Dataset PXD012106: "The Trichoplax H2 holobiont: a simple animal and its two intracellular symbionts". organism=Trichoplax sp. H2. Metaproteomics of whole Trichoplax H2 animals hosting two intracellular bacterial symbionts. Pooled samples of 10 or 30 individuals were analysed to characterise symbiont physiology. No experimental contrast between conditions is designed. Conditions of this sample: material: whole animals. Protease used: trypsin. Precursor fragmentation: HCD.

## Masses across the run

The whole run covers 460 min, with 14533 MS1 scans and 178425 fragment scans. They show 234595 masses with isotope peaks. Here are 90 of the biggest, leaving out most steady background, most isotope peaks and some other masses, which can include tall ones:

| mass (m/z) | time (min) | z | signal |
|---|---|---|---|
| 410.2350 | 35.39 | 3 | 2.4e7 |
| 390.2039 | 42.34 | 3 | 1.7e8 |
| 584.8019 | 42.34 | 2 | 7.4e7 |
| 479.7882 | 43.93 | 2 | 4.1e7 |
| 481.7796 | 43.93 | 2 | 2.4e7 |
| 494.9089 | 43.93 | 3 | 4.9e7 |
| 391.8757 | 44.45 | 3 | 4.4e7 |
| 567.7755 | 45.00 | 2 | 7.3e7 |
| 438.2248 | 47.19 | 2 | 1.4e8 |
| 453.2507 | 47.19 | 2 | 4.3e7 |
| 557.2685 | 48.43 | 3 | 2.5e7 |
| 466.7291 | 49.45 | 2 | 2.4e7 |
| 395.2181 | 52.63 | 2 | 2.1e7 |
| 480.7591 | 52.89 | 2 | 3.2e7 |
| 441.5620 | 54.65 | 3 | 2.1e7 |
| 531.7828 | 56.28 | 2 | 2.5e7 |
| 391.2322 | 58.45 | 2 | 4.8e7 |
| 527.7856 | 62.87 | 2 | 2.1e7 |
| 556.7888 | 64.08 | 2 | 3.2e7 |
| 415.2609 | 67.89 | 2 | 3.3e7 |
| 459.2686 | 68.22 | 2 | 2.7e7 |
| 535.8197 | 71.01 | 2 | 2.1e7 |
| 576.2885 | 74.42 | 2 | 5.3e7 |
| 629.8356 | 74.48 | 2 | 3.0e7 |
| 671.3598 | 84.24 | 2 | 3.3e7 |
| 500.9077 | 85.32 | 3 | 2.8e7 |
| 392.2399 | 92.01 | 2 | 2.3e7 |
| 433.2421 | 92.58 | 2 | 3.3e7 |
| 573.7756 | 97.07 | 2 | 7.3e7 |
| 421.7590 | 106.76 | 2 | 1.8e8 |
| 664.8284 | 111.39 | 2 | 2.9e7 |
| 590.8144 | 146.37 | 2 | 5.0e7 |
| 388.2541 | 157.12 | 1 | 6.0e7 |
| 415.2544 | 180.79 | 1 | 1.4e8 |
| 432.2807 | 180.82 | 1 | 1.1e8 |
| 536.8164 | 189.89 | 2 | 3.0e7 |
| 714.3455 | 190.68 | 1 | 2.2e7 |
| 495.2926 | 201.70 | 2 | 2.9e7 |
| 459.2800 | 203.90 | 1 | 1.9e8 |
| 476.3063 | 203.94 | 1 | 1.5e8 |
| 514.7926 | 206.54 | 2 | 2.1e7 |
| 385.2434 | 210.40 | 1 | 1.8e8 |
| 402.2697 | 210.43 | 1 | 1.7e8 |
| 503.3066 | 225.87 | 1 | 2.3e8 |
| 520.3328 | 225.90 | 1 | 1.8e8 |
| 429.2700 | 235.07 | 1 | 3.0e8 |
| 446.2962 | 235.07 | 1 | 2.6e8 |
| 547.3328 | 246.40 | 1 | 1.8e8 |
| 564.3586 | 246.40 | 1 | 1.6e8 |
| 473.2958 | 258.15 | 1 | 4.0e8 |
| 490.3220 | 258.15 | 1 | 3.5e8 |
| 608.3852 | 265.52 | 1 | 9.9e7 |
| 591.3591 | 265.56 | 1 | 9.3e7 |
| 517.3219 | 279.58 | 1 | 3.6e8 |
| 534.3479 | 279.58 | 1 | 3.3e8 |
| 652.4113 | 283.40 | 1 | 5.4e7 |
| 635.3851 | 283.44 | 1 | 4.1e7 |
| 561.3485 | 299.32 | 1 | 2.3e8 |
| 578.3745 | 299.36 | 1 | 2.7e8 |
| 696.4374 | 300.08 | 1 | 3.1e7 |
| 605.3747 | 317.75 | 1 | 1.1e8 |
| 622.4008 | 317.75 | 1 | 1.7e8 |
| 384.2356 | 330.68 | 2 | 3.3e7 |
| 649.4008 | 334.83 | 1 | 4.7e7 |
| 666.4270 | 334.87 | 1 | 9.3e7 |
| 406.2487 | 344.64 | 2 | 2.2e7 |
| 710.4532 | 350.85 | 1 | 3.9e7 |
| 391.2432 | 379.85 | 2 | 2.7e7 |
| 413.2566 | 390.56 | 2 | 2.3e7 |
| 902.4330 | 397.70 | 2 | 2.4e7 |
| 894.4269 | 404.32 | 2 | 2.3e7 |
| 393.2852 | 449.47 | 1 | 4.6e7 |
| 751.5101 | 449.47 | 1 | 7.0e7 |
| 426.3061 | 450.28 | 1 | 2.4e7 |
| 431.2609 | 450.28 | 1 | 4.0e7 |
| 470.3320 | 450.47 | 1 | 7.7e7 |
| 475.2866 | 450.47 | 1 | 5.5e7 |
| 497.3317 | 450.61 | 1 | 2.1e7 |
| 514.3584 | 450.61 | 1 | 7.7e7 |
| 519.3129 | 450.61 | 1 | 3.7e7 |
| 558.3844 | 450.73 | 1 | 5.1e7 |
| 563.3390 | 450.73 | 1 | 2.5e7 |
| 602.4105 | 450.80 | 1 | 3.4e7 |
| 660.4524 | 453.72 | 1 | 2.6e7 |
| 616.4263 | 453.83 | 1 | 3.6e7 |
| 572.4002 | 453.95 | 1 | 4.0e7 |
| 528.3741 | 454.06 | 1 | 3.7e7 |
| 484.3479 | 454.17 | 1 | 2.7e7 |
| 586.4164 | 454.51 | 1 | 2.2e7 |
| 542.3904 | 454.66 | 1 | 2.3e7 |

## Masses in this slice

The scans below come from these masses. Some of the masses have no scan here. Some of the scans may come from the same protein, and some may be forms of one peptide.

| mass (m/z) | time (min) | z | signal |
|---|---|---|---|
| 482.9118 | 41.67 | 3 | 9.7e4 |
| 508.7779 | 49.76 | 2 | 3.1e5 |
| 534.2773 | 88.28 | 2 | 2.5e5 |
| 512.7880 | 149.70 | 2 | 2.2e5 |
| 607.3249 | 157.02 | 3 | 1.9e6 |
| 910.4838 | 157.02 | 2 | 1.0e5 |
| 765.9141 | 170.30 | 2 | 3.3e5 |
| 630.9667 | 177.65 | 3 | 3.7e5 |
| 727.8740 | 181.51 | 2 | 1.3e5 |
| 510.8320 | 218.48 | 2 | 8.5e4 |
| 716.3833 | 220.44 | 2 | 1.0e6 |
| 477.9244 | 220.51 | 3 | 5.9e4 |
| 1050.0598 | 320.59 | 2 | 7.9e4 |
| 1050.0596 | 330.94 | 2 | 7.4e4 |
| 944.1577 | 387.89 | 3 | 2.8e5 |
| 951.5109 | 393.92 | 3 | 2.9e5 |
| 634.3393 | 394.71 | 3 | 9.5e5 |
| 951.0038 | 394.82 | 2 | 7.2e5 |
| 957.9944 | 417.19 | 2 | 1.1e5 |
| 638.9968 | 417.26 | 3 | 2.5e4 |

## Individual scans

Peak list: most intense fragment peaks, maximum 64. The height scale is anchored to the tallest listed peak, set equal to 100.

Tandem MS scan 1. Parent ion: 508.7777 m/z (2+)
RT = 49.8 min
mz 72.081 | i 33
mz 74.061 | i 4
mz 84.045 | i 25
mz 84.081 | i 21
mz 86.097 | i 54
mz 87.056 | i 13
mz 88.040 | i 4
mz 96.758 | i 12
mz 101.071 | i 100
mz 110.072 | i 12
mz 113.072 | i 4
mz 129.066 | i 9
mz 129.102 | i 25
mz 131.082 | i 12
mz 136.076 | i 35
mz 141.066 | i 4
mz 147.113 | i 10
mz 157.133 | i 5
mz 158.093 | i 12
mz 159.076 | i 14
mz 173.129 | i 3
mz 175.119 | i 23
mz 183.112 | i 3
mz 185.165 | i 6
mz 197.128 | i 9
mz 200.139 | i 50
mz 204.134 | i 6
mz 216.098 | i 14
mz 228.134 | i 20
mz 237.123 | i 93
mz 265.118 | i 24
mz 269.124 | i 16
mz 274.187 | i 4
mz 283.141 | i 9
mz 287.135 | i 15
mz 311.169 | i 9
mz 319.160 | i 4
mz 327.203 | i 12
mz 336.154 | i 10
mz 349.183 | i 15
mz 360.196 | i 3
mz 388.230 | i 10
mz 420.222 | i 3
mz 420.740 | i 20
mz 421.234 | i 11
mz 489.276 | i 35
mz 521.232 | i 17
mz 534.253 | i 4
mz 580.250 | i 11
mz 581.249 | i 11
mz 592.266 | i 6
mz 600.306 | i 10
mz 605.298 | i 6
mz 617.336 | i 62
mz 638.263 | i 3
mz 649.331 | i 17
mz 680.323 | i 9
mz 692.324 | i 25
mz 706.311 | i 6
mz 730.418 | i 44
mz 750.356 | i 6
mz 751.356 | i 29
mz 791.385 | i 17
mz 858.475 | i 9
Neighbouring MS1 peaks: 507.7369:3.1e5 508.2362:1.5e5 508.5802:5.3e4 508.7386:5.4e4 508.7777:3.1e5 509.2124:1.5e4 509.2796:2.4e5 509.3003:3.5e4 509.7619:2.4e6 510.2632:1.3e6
Peptide: ASQLQTNVR, confident
From: protein kinase C (TRIADDRAFT_20881, B3RNW1, Trichoplax adhaerens)
Annotated peaks:
72.081  imm(V)
74.061  imm(T)
84.045  imm(Q-NH3)
86.097  imm(L/I)
87.056  imm(N)
101.071  imm(Q)
131.082  a2+
141.066  b2-H2O+
158.093  y1-NH3+
159.076  b2+
175.119  y1+
269.124  b3-H2O+
274.187  y2+
287.135  b3+
388.230  y3+
420.740  y7-H2O++
489.276  y4+
600.306  y5-NH3+
617.336  y5+
730.418  y6+
858.475  y7+
Likely co-fragmented peptide: LRDTYPANAGDSSR, charge 3, m/z 508.25; its peaks: y3+ 349.183, y5+ 521.232, y6+ 592.266, b5+ 649.331, y7+ 706.311

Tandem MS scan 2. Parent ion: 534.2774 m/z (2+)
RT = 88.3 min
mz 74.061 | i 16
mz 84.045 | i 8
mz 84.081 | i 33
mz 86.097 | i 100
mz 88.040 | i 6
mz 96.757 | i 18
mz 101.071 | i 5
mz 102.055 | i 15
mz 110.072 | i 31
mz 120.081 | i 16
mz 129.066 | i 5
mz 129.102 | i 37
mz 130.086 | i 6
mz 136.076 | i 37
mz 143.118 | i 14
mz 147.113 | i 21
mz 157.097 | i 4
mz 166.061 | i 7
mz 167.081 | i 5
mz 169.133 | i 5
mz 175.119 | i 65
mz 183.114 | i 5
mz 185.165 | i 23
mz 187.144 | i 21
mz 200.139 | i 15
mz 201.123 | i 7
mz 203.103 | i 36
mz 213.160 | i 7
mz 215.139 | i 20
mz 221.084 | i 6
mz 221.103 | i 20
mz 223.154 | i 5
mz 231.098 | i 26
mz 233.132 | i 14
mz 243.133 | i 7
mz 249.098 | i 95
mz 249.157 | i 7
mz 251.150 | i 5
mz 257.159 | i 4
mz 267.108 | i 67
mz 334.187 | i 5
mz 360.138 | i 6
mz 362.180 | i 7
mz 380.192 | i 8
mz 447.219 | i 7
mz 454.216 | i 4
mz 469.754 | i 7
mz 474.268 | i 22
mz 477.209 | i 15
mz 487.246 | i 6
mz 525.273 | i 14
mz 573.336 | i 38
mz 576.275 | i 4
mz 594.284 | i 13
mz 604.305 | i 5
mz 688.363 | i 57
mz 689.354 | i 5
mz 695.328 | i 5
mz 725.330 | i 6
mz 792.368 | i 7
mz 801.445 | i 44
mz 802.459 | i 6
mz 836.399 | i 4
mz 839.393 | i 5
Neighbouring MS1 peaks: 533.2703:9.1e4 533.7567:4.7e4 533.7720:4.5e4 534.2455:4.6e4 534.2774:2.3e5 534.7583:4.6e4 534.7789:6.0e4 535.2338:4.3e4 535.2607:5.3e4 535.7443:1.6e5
Peptide: EHIDVALDR, confident
From: Tubulin alpha chain (TRIADDRAFT_54914, B3RTC5, Trichoplax adhaerens)
Annotated peaks:
84.045  imm(E-H2O)
86.097  imm(L/I)
88.040  imm(D)
102.055  a1+
110.072  imm(H)
175.119  y1+
223.154  internal-HI-CO
249.098  b2-H2O+
251.150  internal-HI
267.108  b2+
362.180  b3-H2O+
380.192  b3+
447.219  b8++
469.754  y8++
474.268  y4+
477.209  b4-H2O+
525.273  prec-H2O++
573.336  y5+
576.275  b5-H2O+
594.284  b5+
688.363  y6+
801.445  y7+

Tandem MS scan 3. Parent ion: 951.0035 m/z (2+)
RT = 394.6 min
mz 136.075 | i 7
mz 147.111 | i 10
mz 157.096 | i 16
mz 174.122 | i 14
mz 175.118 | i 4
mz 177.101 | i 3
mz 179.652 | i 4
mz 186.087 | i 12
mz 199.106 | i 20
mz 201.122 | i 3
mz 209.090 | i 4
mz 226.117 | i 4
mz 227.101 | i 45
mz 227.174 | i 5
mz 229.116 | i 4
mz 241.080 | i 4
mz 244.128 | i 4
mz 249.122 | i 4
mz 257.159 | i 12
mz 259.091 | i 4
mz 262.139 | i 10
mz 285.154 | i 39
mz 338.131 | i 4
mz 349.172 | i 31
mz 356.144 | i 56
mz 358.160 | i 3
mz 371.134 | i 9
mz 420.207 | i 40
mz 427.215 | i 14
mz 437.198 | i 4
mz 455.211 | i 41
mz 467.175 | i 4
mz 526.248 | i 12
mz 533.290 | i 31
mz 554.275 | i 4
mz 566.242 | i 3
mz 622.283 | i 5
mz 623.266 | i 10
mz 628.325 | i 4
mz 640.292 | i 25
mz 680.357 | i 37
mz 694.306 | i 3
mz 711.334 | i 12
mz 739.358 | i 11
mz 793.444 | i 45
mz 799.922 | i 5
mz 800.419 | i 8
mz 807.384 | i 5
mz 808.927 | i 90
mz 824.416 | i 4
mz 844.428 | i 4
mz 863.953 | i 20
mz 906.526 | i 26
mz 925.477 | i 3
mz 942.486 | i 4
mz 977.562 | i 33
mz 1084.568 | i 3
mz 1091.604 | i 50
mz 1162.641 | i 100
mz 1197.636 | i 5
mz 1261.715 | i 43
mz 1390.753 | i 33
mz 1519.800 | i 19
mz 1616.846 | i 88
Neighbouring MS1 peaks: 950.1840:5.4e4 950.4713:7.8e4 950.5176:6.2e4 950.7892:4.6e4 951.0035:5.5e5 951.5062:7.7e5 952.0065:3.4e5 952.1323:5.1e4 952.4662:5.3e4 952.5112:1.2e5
Peptide: VGQPEEVANAILFLASDK, confident
From: Uncharacterized protein (TRIADDRAFT_63298, B3RXK7, Trichoplax adhaerens)
Annotated peaks:
147.111  y1+
157.096  b2+
186.087  internal-GQ
199.106  internal-PE-CO
201.122  internal-EV-CO
209.090  internal-PE-H2O
226.117  internal-QP
227.101  internal-PE
227.174  internal-IL
229.116  internal-EV
241.080  internal-EE-H2O
244.128  y2-H2O+
257.159  a3+
259.091  internal-EE
262.139  y2+
285.154  b3+
338.131  internal-PEE-H2O
349.172  y3+
356.144  internal-PEE
358.160  internal-EEV
420.207  y4+
455.211  internal-PEEV
526.248  internal-PEEVA
533.290  y5+
622.283  b6-H2O+
623.266  b6-NH3+
640.292  b6+
680.357  y6+
739.358  b7+
793.444  y7+
799.922  y15-H2O++
800.419  y15-NH3++
808.927  y15++
863.953  y16-H2O++
906.526  y8+
942.486  prec-NH3++
977.562  y9+
1091.604  y10+
1162.641  y11+
1261.715  y12+
1390.753  y13+
1519.800  y14+
1616.846  y15+

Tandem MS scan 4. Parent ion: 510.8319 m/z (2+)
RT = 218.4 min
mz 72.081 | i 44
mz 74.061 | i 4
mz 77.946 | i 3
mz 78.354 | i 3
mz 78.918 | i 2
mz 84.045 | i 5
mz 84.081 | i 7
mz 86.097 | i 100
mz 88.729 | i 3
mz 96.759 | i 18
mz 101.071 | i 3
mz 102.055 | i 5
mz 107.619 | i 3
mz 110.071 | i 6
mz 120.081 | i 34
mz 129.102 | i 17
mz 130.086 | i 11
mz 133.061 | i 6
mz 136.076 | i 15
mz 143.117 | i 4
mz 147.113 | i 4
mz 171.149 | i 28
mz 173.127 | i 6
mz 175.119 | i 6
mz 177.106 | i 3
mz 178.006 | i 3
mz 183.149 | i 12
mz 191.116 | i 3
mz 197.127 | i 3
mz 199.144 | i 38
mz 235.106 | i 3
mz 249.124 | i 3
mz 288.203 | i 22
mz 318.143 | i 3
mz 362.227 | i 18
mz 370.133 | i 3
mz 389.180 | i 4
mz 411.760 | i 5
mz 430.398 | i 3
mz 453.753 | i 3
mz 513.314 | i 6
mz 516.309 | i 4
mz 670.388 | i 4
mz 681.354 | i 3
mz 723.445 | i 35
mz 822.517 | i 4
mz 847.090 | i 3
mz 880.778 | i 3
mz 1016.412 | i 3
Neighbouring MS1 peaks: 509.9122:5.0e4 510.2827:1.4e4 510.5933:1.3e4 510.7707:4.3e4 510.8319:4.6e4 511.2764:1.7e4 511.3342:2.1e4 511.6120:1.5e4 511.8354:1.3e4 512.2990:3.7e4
Peptide: VVVPIQLPR, fairly confident
From: Transmembrane protein (TRIADDRAFT_58526, B3S2Y1, Trichoplax adhaerens)
Annotated peaks:
72.081  imm(V)
84.045  imm(Q-NH3)
86.097  imm(L/I)
101.071  imm(Q)
171.149  a2+
175.119  y1+
197.127  internal-VP
199.144  b2+
362.227  y6++
411.760  y7++
513.314  y4+
723.445  y6+
822.517  y7+

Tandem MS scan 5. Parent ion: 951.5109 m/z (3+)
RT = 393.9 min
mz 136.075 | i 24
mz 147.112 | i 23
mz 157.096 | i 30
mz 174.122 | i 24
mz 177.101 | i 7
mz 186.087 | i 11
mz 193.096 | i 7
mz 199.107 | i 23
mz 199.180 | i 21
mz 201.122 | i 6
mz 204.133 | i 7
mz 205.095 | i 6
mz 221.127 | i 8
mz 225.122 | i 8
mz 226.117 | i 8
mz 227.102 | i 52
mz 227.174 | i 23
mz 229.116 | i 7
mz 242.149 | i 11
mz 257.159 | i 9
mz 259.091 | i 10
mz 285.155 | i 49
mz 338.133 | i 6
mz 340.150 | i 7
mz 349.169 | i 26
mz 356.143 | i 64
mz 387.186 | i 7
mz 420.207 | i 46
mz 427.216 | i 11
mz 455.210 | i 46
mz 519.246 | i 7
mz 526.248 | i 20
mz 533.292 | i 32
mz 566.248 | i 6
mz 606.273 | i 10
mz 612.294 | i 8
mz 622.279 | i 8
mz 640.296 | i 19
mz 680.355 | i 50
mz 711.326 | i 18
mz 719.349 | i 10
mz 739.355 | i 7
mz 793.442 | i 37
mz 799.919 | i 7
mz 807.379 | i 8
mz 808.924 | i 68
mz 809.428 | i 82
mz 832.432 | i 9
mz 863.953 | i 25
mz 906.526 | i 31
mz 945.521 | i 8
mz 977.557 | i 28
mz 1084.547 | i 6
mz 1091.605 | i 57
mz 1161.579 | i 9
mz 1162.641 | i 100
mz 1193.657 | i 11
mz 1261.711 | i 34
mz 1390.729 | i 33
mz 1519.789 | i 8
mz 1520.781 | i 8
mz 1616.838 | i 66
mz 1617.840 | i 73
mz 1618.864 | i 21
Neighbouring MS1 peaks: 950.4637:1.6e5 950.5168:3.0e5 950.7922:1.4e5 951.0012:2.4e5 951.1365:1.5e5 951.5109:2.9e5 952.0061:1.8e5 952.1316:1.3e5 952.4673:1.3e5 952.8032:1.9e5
Relative to scan 3, the neutral mass is about 951.52 Da heavier. The peaks in common include scan 3's y8+, y9+, y10+, y11+, y12+, y14+, y15+ and y15++.
Peptide: SKTTHALGRVGQPEEVANAILFLASDK, confident
From: Uncharacterized protein (TRIADDRAFT_63298, B3RXK7, Trichoplax adhaerens)
Annotated peaks:
147.112  y1+
157.096  internal-VG
186.087  internal-GQ
199.107  b2-NH3+
199.180  internal-IL-CO
201.122  internal-EV-CO
226.117  internal-QP
227.102  internal-PE
227.174  internal-IL
229.116  internal-EV
242.149  internal-ALG
259.091  internal-EE
285.155  internal-VGQ
338.133  internal-PEE-H2O
349.169  y3+
356.143  internal-PEE
387.186  internal-LASD
420.207  y4+
455.210  internal-PEEV
526.248  internal-PEEVA
533.292  y5+
680.355  y6+
793.442  y7+
799.919  y15-H2O++
808.924  y15++
809.428  y15++ M+1
863.953  y16-H2O++
906.526  y8+
977.557  y9+
1091.605  y10+
1162.641  y11+
1261.711  y12+
1519.789  y14+
1520.781  y14+ M+1
1616.838  y15+
1617.840  y15+ M+1

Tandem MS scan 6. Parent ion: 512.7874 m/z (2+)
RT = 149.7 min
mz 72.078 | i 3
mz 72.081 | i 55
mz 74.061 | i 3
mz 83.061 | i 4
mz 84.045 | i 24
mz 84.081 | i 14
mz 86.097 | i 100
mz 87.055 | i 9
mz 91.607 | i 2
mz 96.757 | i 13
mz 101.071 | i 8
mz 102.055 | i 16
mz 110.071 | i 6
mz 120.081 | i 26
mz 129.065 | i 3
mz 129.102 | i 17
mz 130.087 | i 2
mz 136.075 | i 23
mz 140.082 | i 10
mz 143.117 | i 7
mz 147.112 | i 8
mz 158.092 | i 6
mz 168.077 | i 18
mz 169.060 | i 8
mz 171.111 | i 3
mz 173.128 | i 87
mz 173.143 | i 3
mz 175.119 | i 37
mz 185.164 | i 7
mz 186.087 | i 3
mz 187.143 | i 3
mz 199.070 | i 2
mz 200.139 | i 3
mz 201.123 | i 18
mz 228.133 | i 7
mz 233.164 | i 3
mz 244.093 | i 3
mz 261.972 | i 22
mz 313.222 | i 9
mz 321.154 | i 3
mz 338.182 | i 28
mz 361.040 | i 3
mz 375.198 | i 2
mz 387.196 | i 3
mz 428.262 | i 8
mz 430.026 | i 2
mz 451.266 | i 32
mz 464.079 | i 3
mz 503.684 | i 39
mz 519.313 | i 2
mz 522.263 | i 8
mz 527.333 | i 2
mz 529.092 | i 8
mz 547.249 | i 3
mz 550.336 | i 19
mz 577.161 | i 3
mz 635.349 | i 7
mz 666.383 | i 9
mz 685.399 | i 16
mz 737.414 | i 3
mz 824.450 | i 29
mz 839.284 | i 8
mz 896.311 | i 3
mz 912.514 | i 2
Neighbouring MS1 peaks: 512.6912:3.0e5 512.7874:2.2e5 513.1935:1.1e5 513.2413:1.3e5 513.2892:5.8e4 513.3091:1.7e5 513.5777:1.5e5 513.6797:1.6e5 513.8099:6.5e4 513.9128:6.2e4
Peptide: SISAFTGTLK, fairly confident; else SLSGYLEKK, doubtful
More than one peptide fits the precursor and some of the fragments.
From: Uncharacterized protein (TRIADDRAFT_51857, B3RL29, Trichoplax adhaerens)
Annotated peaks (top candidate):
74.061  imm(T)
84.081  imm(K-NH3)
86.097  imm(L/I)
120.081  imm(F)
129.102  y1-H2O+
130.087  y1-NH3+
147.112  y1+
173.128  a2+
201.123  b2+
519.313  y5+
666.383  y6+
737.414  y7+
824.450  y8+

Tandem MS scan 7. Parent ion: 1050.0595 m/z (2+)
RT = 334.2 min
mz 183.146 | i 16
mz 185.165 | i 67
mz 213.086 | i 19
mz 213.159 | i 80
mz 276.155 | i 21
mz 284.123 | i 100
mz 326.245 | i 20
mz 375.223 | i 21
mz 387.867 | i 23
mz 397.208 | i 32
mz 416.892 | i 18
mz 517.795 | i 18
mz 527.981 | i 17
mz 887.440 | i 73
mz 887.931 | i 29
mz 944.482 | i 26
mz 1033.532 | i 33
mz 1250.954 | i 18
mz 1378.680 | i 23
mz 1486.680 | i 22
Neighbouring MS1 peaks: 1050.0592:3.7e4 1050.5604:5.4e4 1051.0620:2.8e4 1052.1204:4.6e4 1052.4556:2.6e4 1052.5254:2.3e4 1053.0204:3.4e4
Peptide: LVLPADLTNESLTDEIVEK, fairly confident
From: Uncharacterized protein (TRIADDRAFT_63298, B3RXK7, Trichoplax adhaerens)
Annotated peaks:
185.165  a2+
213.159  b2+
276.155  y2+
284.123  internal-PAD
326.245  b3+
375.223  y3+
397.208  internal-LPAD
887.440  y16++
1033.532  y9+

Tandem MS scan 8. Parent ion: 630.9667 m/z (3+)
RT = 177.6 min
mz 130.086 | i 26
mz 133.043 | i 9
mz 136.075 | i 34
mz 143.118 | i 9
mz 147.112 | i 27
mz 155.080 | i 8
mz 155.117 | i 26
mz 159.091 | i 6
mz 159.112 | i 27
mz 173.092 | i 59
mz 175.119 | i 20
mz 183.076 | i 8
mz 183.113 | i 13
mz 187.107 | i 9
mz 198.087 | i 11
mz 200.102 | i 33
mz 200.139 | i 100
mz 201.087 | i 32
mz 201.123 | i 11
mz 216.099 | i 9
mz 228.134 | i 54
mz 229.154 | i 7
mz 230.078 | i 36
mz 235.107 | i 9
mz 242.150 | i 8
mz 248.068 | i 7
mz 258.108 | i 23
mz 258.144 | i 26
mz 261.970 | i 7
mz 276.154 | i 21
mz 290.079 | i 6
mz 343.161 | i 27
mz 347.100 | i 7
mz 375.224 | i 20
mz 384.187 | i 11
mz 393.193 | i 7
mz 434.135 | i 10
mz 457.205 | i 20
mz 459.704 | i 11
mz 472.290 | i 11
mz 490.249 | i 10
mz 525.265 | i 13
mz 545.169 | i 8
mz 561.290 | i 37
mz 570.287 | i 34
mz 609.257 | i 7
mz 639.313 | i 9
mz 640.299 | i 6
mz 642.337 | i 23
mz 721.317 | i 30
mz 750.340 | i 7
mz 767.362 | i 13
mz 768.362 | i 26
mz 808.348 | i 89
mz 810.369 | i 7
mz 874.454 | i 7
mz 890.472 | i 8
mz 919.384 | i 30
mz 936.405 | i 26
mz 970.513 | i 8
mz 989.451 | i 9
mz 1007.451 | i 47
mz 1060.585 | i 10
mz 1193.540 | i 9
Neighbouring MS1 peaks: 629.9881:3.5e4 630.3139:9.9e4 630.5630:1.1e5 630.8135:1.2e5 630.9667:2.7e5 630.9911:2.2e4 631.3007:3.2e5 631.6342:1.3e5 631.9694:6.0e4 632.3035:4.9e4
Peptide: NLDNLQSVAQSC[+57.0215]ADVEK, confident
From: Uncharacterized protein (TRIADDRAFT_63298, B3RXK7, Trichoplax adhaerens)
Annotated peaks:
130.086  y1-NH3+
133.043  imm(C(cam))
147.112  y1+
159.112  internal-SV-CO
187.107  internal-SV
198.087  internal-QS-H2O
200.102  internal-AQ
200.139  a2+
216.099  internal-QS
228.134  b2+
230.078  internal-DN
242.150  internal-LQ
248.068  internal-SC[+57.0215]
258.144  y2-H2O+
276.154  y2+
343.161  b3+
347.100  internal-C[+57.0215]AD
375.224  y3+
434.135  internal-SC[+57.0215]AD
457.205  b4+
459.704  y8-H2O++
490.249  y4+
561.290  y5+
570.287  b5+
721.317  y6+
767.362  b7-H2O+
808.348  y7+
919.384  y8-NH3+
936.405  y8+
1007.451  y9+
1193.540  y11+

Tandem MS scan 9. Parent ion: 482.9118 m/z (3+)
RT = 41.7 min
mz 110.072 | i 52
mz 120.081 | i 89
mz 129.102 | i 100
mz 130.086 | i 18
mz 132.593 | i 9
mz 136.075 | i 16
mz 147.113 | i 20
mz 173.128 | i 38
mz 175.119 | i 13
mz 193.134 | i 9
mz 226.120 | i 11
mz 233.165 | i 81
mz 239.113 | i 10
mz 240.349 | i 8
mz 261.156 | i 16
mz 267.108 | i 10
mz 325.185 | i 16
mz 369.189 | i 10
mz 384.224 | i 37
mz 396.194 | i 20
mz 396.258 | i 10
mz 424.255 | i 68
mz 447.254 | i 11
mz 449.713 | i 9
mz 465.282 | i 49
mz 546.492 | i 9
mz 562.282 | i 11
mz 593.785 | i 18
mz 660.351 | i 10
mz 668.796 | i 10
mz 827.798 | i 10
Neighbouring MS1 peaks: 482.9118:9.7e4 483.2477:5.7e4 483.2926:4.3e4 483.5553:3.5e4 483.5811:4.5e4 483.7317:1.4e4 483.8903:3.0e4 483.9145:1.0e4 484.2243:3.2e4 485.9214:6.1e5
Peptide: FIHETKEDSVNK, fairly confident
From: Dymeclin (TRIADDRAFT_52367, B3RI35, Trichoplax adhaerens)
Annotated peaks:
110.072  imm(H)
120.081  imm(F)
129.102  y1-H2O+
130.086  y1-NH3+
147.113  y1+
233.165  a2+
261.156  b2+
396.194  y10+++
447.254  y4+
562.282  y5+
593.785  b10++

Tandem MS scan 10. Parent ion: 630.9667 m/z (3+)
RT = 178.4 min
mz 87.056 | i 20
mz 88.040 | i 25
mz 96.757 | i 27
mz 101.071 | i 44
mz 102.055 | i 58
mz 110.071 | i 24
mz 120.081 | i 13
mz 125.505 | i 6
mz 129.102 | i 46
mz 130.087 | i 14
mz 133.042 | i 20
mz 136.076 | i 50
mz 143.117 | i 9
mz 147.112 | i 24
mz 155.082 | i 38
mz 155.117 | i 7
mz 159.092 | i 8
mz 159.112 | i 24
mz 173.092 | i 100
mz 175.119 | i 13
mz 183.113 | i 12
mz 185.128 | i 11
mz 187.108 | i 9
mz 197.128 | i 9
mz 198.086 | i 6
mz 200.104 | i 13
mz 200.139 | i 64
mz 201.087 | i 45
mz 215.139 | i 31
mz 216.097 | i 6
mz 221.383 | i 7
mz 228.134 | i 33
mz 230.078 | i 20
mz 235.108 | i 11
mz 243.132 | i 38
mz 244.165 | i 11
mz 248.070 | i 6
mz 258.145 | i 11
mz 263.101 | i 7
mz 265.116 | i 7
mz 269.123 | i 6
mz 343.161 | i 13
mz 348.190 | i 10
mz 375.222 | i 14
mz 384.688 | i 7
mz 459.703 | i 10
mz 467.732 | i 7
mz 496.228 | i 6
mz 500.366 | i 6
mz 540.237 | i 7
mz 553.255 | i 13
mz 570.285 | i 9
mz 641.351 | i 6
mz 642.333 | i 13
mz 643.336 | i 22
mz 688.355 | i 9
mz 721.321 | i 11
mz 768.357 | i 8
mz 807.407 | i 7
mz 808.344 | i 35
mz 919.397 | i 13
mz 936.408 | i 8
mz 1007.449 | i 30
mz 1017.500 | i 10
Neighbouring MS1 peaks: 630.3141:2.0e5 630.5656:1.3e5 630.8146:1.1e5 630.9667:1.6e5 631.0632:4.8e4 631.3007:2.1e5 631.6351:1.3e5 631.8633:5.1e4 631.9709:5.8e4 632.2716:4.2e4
Same precursor as scan 8. Recurring here: that scan's b3+, b5+, y1+, y3+, y6+, y7+, y8+ and y9+.
Peptide: NLDNLQSVAQSC[+57.0215]ADVEK, confident
From: Uncharacterized protein (TRIADDRAFT_63298, B3RXK7, Trichoplax adhaerens)
Annotated peaks:
87.056  a1+
88.040  imm(D)
101.071  imm(Q)
102.055  imm(E)
129.102  y1-H2O+
130.087  y1-NH3+
133.042  imm(C(cam))
147.112  y1+
200.139  a2+
228.134  b2+
258.145  y2-H2O+
343.161  b3+
375.222  y3+
459.703  y8-H2O++
553.255  b5-NH3+
570.285  b5+
721.321  y6+
768.357  b7-NH3+
808.344  y7+
936.408  y8+
1007.449  y9+

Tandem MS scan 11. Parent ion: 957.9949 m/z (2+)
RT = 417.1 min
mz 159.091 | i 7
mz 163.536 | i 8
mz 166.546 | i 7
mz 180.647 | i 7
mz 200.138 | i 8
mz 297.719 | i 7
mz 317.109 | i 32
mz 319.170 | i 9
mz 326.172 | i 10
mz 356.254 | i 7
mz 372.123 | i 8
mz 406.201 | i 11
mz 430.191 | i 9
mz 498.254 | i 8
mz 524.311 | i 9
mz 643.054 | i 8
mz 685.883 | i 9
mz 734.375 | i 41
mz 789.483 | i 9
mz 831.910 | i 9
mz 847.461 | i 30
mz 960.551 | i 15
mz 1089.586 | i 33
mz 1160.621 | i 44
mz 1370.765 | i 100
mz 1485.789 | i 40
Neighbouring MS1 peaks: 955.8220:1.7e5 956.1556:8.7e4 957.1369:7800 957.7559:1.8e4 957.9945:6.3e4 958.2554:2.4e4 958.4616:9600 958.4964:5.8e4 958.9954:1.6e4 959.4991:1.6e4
Peptide: DSNIDPIAELLSQLSGSR, confident
From: Uncharacterized protein (TRIADDRAFT_58618, B3S371, Trichoplax adhaerens)
Annotated peaks:
317.109  b3+
319.170  y3+
326.172  internal-IDP
406.201  y4+
430.191  b4+
685.883  y13++
734.375  y7+
847.461  y8+
960.551  y9+
1089.586  y10+
1160.621  y11+
1370.765  y13+
1485.789  y14+

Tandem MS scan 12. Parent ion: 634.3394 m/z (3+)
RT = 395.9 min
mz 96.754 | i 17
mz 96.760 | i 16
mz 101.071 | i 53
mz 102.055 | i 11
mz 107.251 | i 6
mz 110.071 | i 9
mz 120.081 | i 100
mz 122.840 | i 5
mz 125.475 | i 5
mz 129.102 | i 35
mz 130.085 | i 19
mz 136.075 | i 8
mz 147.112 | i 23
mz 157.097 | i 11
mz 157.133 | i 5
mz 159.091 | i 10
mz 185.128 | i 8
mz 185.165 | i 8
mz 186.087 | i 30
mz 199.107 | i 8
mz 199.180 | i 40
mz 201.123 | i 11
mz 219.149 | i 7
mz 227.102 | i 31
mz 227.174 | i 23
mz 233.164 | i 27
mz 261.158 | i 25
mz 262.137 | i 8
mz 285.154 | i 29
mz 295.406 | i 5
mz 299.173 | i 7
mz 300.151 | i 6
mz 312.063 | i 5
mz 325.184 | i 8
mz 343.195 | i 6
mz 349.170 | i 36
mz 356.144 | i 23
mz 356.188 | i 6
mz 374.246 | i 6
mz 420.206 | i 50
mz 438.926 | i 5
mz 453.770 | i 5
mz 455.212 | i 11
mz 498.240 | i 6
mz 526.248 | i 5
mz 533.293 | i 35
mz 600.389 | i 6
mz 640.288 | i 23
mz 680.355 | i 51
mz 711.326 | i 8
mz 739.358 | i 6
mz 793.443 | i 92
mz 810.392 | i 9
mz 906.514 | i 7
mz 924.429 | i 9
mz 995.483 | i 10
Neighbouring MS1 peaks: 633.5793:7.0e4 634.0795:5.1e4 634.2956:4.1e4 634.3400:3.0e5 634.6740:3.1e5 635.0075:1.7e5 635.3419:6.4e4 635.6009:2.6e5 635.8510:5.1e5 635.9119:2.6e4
The same neutral mass as scan 3, in a different charge state. Shared peaks include that scan's y1+, y2+, y3+, y4+, y5+, y6+, y7+ and y8+.
Peptide: VGQPEEVANAILFLASDK, confident
From: Uncharacterized protein (TRIADDRAFT_63298, B3RXK7, Trichoplax adhaerens)
Annotated peaks:
101.071  imm(Q)
102.055  imm(E)
120.081  imm(F)
129.102  a2+
130.085  y1-NH3+
147.112  y1+
157.097  b2+
157.133  internal-AI-CO
185.128  internal-AI
186.087  internal-GQ
199.107  internal-PE-CO
199.180  internal-IL-CO
227.102  internal-PE
227.174  internal-IL
233.164  internal-LF-CO
261.158  internal-LF
262.137  y2+
285.154  b3+
349.170  y3+
356.144  internal-PEE
420.206  y4+
453.770  y8++
455.212  internal-PEEV
526.248  internal-PEEVA
533.293  y5+
640.288  b6+
680.355  y6+
739.358  b7+
793.443  y7+
810.392  b8+
906.514  y8+
924.429  b9+
995.483  b10+

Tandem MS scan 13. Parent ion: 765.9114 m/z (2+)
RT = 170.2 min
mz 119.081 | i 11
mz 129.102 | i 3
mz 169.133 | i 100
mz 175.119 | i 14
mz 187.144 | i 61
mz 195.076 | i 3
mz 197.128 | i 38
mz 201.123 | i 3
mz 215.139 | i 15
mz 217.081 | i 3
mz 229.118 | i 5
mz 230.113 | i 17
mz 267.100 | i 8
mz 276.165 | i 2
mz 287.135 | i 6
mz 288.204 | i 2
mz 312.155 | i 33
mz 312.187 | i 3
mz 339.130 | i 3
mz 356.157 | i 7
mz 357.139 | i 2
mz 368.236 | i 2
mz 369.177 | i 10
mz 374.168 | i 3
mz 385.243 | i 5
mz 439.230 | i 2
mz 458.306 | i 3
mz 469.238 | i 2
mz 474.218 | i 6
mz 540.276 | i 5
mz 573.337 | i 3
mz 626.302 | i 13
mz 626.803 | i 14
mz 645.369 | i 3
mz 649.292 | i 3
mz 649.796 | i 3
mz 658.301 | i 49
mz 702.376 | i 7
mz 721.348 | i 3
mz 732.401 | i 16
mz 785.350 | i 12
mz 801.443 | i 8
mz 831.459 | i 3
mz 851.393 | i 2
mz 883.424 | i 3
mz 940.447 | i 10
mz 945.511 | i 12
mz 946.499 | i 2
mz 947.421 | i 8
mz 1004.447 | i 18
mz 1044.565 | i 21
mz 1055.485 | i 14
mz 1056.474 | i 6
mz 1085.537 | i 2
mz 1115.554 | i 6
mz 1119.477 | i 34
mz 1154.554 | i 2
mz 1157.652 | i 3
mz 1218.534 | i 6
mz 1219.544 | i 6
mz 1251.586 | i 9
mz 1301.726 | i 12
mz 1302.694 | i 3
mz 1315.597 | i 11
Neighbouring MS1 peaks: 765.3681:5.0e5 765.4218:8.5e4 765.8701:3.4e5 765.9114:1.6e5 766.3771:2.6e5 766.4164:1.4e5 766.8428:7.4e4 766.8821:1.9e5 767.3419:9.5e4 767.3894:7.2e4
Peptide: TQGSIVNVSSVNGLR, fairly confident
From: Uncharacterized protein (TRIADDRAFT_63298, B3RXK7, Trichoplax adhaerens)
Annotated peaks:
175.119  y1+
230.113  b2+
287.135  b3+
288.204  y2+
356.157  b4-H2O+
357.139  b4-NH3+
374.168  b4+
469.238  b5-H2O+
645.369  y6+
732.401  y7+
831.459  y8+
945.511  y9+
1044.565  y10+
1157.652  y11+
1301.726  y13+
Likely co-fragmented peptide: TIPVDGPYM[+15.9949]TYTR, charge 2, m/z 765.37; its peaks: b2+ 215.139, y2+ 276.165, y3+ 439.230, y4+ 540.276, y8+ 1004.447, y9+ 1119.477, y11+ 1315.597

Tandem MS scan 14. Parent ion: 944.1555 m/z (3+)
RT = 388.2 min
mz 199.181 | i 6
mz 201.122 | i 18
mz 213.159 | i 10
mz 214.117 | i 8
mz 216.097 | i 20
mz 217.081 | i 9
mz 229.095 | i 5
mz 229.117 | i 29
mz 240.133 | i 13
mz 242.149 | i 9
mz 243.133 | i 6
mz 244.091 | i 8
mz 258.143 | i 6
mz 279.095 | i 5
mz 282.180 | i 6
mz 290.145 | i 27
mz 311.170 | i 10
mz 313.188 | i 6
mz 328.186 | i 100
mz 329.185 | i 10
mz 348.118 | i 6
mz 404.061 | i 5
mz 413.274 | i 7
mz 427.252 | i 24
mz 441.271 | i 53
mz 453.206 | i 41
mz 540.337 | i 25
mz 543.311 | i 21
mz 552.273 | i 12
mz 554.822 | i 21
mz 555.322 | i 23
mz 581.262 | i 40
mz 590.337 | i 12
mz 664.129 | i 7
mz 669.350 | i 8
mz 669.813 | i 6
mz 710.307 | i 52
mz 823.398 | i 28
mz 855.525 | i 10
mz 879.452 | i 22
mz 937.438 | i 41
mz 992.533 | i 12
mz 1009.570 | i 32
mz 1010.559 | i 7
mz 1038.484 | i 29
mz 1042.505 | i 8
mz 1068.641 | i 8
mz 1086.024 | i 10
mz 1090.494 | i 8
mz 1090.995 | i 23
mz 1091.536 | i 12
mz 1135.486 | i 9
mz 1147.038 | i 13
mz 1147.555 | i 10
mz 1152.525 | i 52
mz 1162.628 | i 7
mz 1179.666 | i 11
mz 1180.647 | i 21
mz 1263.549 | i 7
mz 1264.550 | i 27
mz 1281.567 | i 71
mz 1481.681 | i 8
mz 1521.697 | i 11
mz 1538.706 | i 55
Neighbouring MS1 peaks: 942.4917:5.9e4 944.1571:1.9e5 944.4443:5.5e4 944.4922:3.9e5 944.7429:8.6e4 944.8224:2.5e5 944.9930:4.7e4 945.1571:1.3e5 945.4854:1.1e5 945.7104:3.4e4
Peptide: LDVLVNNAGIVALGSIENTNLEQYDR, confident
From: Uncharacterized protein (TRIADDRAFT_63298, B3RXK7, Trichoplax adhaerens)
Annotated peaks:
201.122  a2+
213.159  internal-VL
214.117  internal-VN
216.097  internal-NT
229.117  b2+
240.133  internal-LGS-H2O
242.149  internal-AGI
243.133  internal-IE
244.091  internal-EN
258.143  internal-LGS
279.095  internal-YD
290.145  y2+
328.186  b3+
413.274  a4+
427.252  internal-DVLV
441.271  b4+
453.206  y3+
540.337  b5+
581.262  y4+
710.307  y5+
823.398  y6+
879.452  b9-NH3+
937.438  y7+
992.533  b10-NH3+
1009.570  b10+
1038.484  y8+
1135.486  y9-NH3+
1152.525  y9+
1179.666  b12+
1263.549  y10-H2O+
1264.550  y10-NH3+
1281.567  y10+
1481.681  y12+
1538.706  y13+

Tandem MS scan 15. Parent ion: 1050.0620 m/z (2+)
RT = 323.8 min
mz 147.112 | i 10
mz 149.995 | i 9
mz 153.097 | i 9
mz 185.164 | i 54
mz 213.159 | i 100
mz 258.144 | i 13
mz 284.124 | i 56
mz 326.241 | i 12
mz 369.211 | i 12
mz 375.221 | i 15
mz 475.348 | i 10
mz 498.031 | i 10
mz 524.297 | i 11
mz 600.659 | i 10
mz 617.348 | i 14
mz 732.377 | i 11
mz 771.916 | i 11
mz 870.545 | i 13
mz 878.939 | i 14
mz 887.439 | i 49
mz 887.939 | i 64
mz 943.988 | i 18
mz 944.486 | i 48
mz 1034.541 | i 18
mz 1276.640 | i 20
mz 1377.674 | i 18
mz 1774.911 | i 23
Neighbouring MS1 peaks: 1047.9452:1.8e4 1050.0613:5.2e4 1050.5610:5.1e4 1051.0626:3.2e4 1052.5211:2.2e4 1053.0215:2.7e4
The same precursor as scan 7, but 10 min earlier. Shared peaks include that scan's b2+, b3+, y3+ and y16++.
Peptide: LVLPADLTNESLTDEIVEK, fairly confident
From: Uncharacterized protein (TRIADDRAFT_63298, B3RXK7, Trichoplax adhaerens)
Annotated peaks:
147.112  y1+
185.164  a2+
213.159  b2+
258.144  y2-H2O+
284.124  internal-PAD
326.241  b3+
375.221  y3+
617.348  y5+
732.377  y6+
878.939  y16-NH3++
887.439  y16++
887.939  y16++ M+1
943.988  y17++
1276.640  y11+
1377.674  y12+

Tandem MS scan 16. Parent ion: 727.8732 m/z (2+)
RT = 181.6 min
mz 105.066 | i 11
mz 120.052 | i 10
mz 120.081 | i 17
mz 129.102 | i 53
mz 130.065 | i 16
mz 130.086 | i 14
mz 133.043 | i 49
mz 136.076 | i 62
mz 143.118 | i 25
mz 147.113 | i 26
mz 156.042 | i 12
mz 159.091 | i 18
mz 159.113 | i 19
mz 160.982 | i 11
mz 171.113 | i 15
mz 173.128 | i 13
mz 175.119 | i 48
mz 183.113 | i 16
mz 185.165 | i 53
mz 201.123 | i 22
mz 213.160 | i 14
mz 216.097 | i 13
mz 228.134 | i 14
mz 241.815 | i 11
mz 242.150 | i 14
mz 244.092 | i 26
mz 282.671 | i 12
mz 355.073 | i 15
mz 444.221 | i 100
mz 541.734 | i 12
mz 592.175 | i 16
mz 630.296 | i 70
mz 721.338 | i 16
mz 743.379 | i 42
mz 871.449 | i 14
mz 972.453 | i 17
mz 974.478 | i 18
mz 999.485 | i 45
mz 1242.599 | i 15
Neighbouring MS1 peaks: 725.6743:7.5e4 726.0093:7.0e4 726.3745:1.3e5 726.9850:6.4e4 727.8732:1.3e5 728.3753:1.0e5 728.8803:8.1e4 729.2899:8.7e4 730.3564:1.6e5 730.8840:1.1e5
Peptide: VINEGAQLWPGDR, confident
From: Dymeclin (TRIADDRAFT_52367, B3RI35, Trichoplax adhaerens)
Annotated peaks:
159.091  imm(W)
175.119  y1+
185.165  a2+
213.160  b2+
216.097  internal-NE-CO
228.134  internal-IN
242.150  internal-QL
244.092  internal-NE
444.221  y4+
630.296  y5+
743.379  y6+
871.449  y7+
999.485  y9+
1242.599  y11+

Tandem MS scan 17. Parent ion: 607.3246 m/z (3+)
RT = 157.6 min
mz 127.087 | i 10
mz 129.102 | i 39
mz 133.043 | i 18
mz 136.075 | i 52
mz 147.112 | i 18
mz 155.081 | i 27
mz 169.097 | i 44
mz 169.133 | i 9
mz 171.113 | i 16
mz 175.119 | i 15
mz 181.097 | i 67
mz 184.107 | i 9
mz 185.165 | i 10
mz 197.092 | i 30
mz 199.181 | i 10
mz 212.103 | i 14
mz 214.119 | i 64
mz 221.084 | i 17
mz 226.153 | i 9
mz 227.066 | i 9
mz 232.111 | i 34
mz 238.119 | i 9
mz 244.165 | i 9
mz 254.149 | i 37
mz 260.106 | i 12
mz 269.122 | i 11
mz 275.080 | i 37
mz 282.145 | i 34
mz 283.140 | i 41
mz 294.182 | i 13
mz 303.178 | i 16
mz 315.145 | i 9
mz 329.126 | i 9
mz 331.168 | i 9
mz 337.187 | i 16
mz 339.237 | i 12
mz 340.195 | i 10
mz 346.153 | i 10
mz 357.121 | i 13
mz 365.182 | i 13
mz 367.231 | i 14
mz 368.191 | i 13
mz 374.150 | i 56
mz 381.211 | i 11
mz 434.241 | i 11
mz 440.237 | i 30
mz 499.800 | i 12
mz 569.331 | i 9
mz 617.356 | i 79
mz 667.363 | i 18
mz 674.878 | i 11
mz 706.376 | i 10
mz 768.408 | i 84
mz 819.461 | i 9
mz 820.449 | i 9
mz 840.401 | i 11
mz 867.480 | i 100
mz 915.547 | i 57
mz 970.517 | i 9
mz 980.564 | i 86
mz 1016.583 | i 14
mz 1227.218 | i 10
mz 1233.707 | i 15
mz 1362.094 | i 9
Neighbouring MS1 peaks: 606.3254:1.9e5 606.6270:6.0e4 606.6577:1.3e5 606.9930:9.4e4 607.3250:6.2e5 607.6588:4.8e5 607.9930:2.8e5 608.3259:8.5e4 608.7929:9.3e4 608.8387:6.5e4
Peptide: VNC[+57.0215]VNPGVIVTNIHQR, confident
From: Uncharacterized protein (TRIADDRAFT_63298, B3RXK7, Trichoplax adhaerens)
Annotated peaks:
127.087  internal-PG-CO
133.043  imm(C(cam))
155.081  internal-PG
175.119  y1+
184.107  internal-NP-CO
197.092  b2-NH3+
212.103  internal-NP
214.119  b2+
232.111  internal-C[+57.0215]V-CO
254.149  internal-PGV
260.106  internal-C[+57.0215]V
269.122  internal-NPG
275.080  internal-NC[+57.0215]
303.178  y2+
346.153  a3+
357.121  b3-NH3+
367.231  internal-PGVI
368.191  internal-VNPG
374.150  b3+
434.241  y7++
440.237  y3+
617.356  y11++
667.363  y5+
768.408  y6+
840.401  b8+
867.480  y7+
980.564  y8+
1233.707  y11+

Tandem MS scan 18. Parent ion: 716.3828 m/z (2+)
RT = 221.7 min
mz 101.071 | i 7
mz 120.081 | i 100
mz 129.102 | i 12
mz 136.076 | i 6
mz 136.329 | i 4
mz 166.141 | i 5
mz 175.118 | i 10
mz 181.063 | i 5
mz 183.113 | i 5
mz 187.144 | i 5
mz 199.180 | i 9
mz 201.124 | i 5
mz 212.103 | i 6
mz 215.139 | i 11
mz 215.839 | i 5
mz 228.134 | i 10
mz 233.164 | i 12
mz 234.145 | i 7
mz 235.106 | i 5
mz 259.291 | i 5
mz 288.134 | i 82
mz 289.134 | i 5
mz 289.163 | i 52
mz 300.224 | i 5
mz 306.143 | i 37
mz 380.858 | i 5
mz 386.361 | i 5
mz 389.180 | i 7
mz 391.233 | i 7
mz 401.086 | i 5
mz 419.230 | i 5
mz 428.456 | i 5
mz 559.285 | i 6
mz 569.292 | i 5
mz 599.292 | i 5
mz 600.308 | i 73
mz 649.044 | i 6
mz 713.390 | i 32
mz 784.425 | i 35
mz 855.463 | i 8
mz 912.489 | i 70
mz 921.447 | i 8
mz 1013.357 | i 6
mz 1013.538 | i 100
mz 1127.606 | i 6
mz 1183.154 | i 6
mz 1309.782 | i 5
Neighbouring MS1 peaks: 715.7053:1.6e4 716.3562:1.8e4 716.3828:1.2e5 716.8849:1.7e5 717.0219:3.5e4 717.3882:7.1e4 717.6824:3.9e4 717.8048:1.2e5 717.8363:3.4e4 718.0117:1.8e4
Peptide: ASFITGAALPVDGGR, confident
From: Uncharacterized protein (TRIADDRAFT_63298, B3RXK7, Trichoplax adhaerens)
Annotated peaks:
120.081  imm(F)
175.118  y1+
187.144  internal-IT-CO
215.139  internal-IT
235.106  internal-SF
288.134  b3-H2O+
289.163  y3+
306.143  b3+
391.233  a4+
419.230  b4+
559.285  b6-H2O+
600.308  y6+
713.390  y7+
784.425  y8+
855.463  y9+
912.489  y10+
1013.538  y11+

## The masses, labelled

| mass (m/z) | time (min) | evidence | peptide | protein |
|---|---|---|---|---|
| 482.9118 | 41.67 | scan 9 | FIHETKEDSVNK | Dymeclin (B3RI35) |
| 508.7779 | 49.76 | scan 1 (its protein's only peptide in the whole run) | ASQLQTNVR | protein kinase C (B3RNW1) (rests on one peptide) |
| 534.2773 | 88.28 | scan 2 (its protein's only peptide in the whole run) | EHIDVALDR | Tubulin alpha chain (B3RTC5) (rests on one peptide) |
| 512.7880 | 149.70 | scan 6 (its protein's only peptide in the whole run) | SISAFTGTLK | Uncharacterized protein (B3RL29) (rests on one peptide) |
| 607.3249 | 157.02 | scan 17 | VNC[+57.0215]VNPGVIVTNIHQR | Uncharacterized protein (B3RXK7) |
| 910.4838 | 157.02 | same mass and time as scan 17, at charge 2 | VNC[+57.0215]VNPGVIVTNIHQR | Uncharacterized protein (B3RXK7) |
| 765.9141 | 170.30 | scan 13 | TQGSIVNVSSVNGLR | Uncharacterized protein (B3RXK7) |
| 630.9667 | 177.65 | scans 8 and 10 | NLDNLQSVAQSC[+57.0215]ADVEK | Uncharacterized protein (B3RXK7) |
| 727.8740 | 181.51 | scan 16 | VINEGAQLWPGDR | Dymeclin (B3RI35) |
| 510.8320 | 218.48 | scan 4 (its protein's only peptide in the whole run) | VVVPIQLPR | Transmembrane protein (B3S2Y1) (rests on one peptide) |
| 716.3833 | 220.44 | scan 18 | ASFITGAALPVDGGR | Uncharacterized protein (B3RXK7) |
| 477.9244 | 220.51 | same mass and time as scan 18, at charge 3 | ASFITGAALPVDGGR | Uncharacterized protein (B3RXK7) |
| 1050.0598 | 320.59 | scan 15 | LVLPADLTNESLTDEIVEK | Uncharacterized protein (B3RXK7) |
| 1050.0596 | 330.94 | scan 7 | LVLPADLTNESLTDEIVEK | Uncharacterized protein (B3RXK7) |
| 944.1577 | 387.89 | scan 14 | LDVLVNNAGIVALGSIENTNLEQYDR | Uncharacterized protein (B3RXK7) |
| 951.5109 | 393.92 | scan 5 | SKTTHALGRVGQPEEVANAILFLASDK | Uncharacterized protein (B3RXK7) |
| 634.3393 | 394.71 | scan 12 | VGQPEEVANAILFLASDK | Uncharacterized protein (B3RXK7) |
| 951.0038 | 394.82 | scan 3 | VGQPEEVANAILFLASDK | Uncharacterized protein (B3RXK7) |
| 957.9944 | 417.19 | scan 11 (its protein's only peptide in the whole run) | DSNIDPIAELLSQLSGSR | Uncharacterized protein (B3S371) (rests on one peptide) |
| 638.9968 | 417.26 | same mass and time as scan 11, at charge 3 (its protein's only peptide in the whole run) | DSNIDPIAELLSQLSGSR | Uncharacterized protein (B3S371) (rests on one peptide) |

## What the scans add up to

- Scans 3, 5, 7, 8, 10, 12, 13, 14, 15, 17 and 18: 8 peptides of Uncharacterized protein (TRIADDRAFT_63298, B3RXK7, Trichoplax adhaerens). These scans cover residues 33-68, 76-101, 124-138, 171-186 and 201-242 of its 248 residues.
- Scans 9 and 16: 2 peptides of Dymeclin (TRIADDRAFT_52367, B3RI35, Trichoplax adhaerens). These scans cover residues 46-57 and 556-568 of its 583 residues.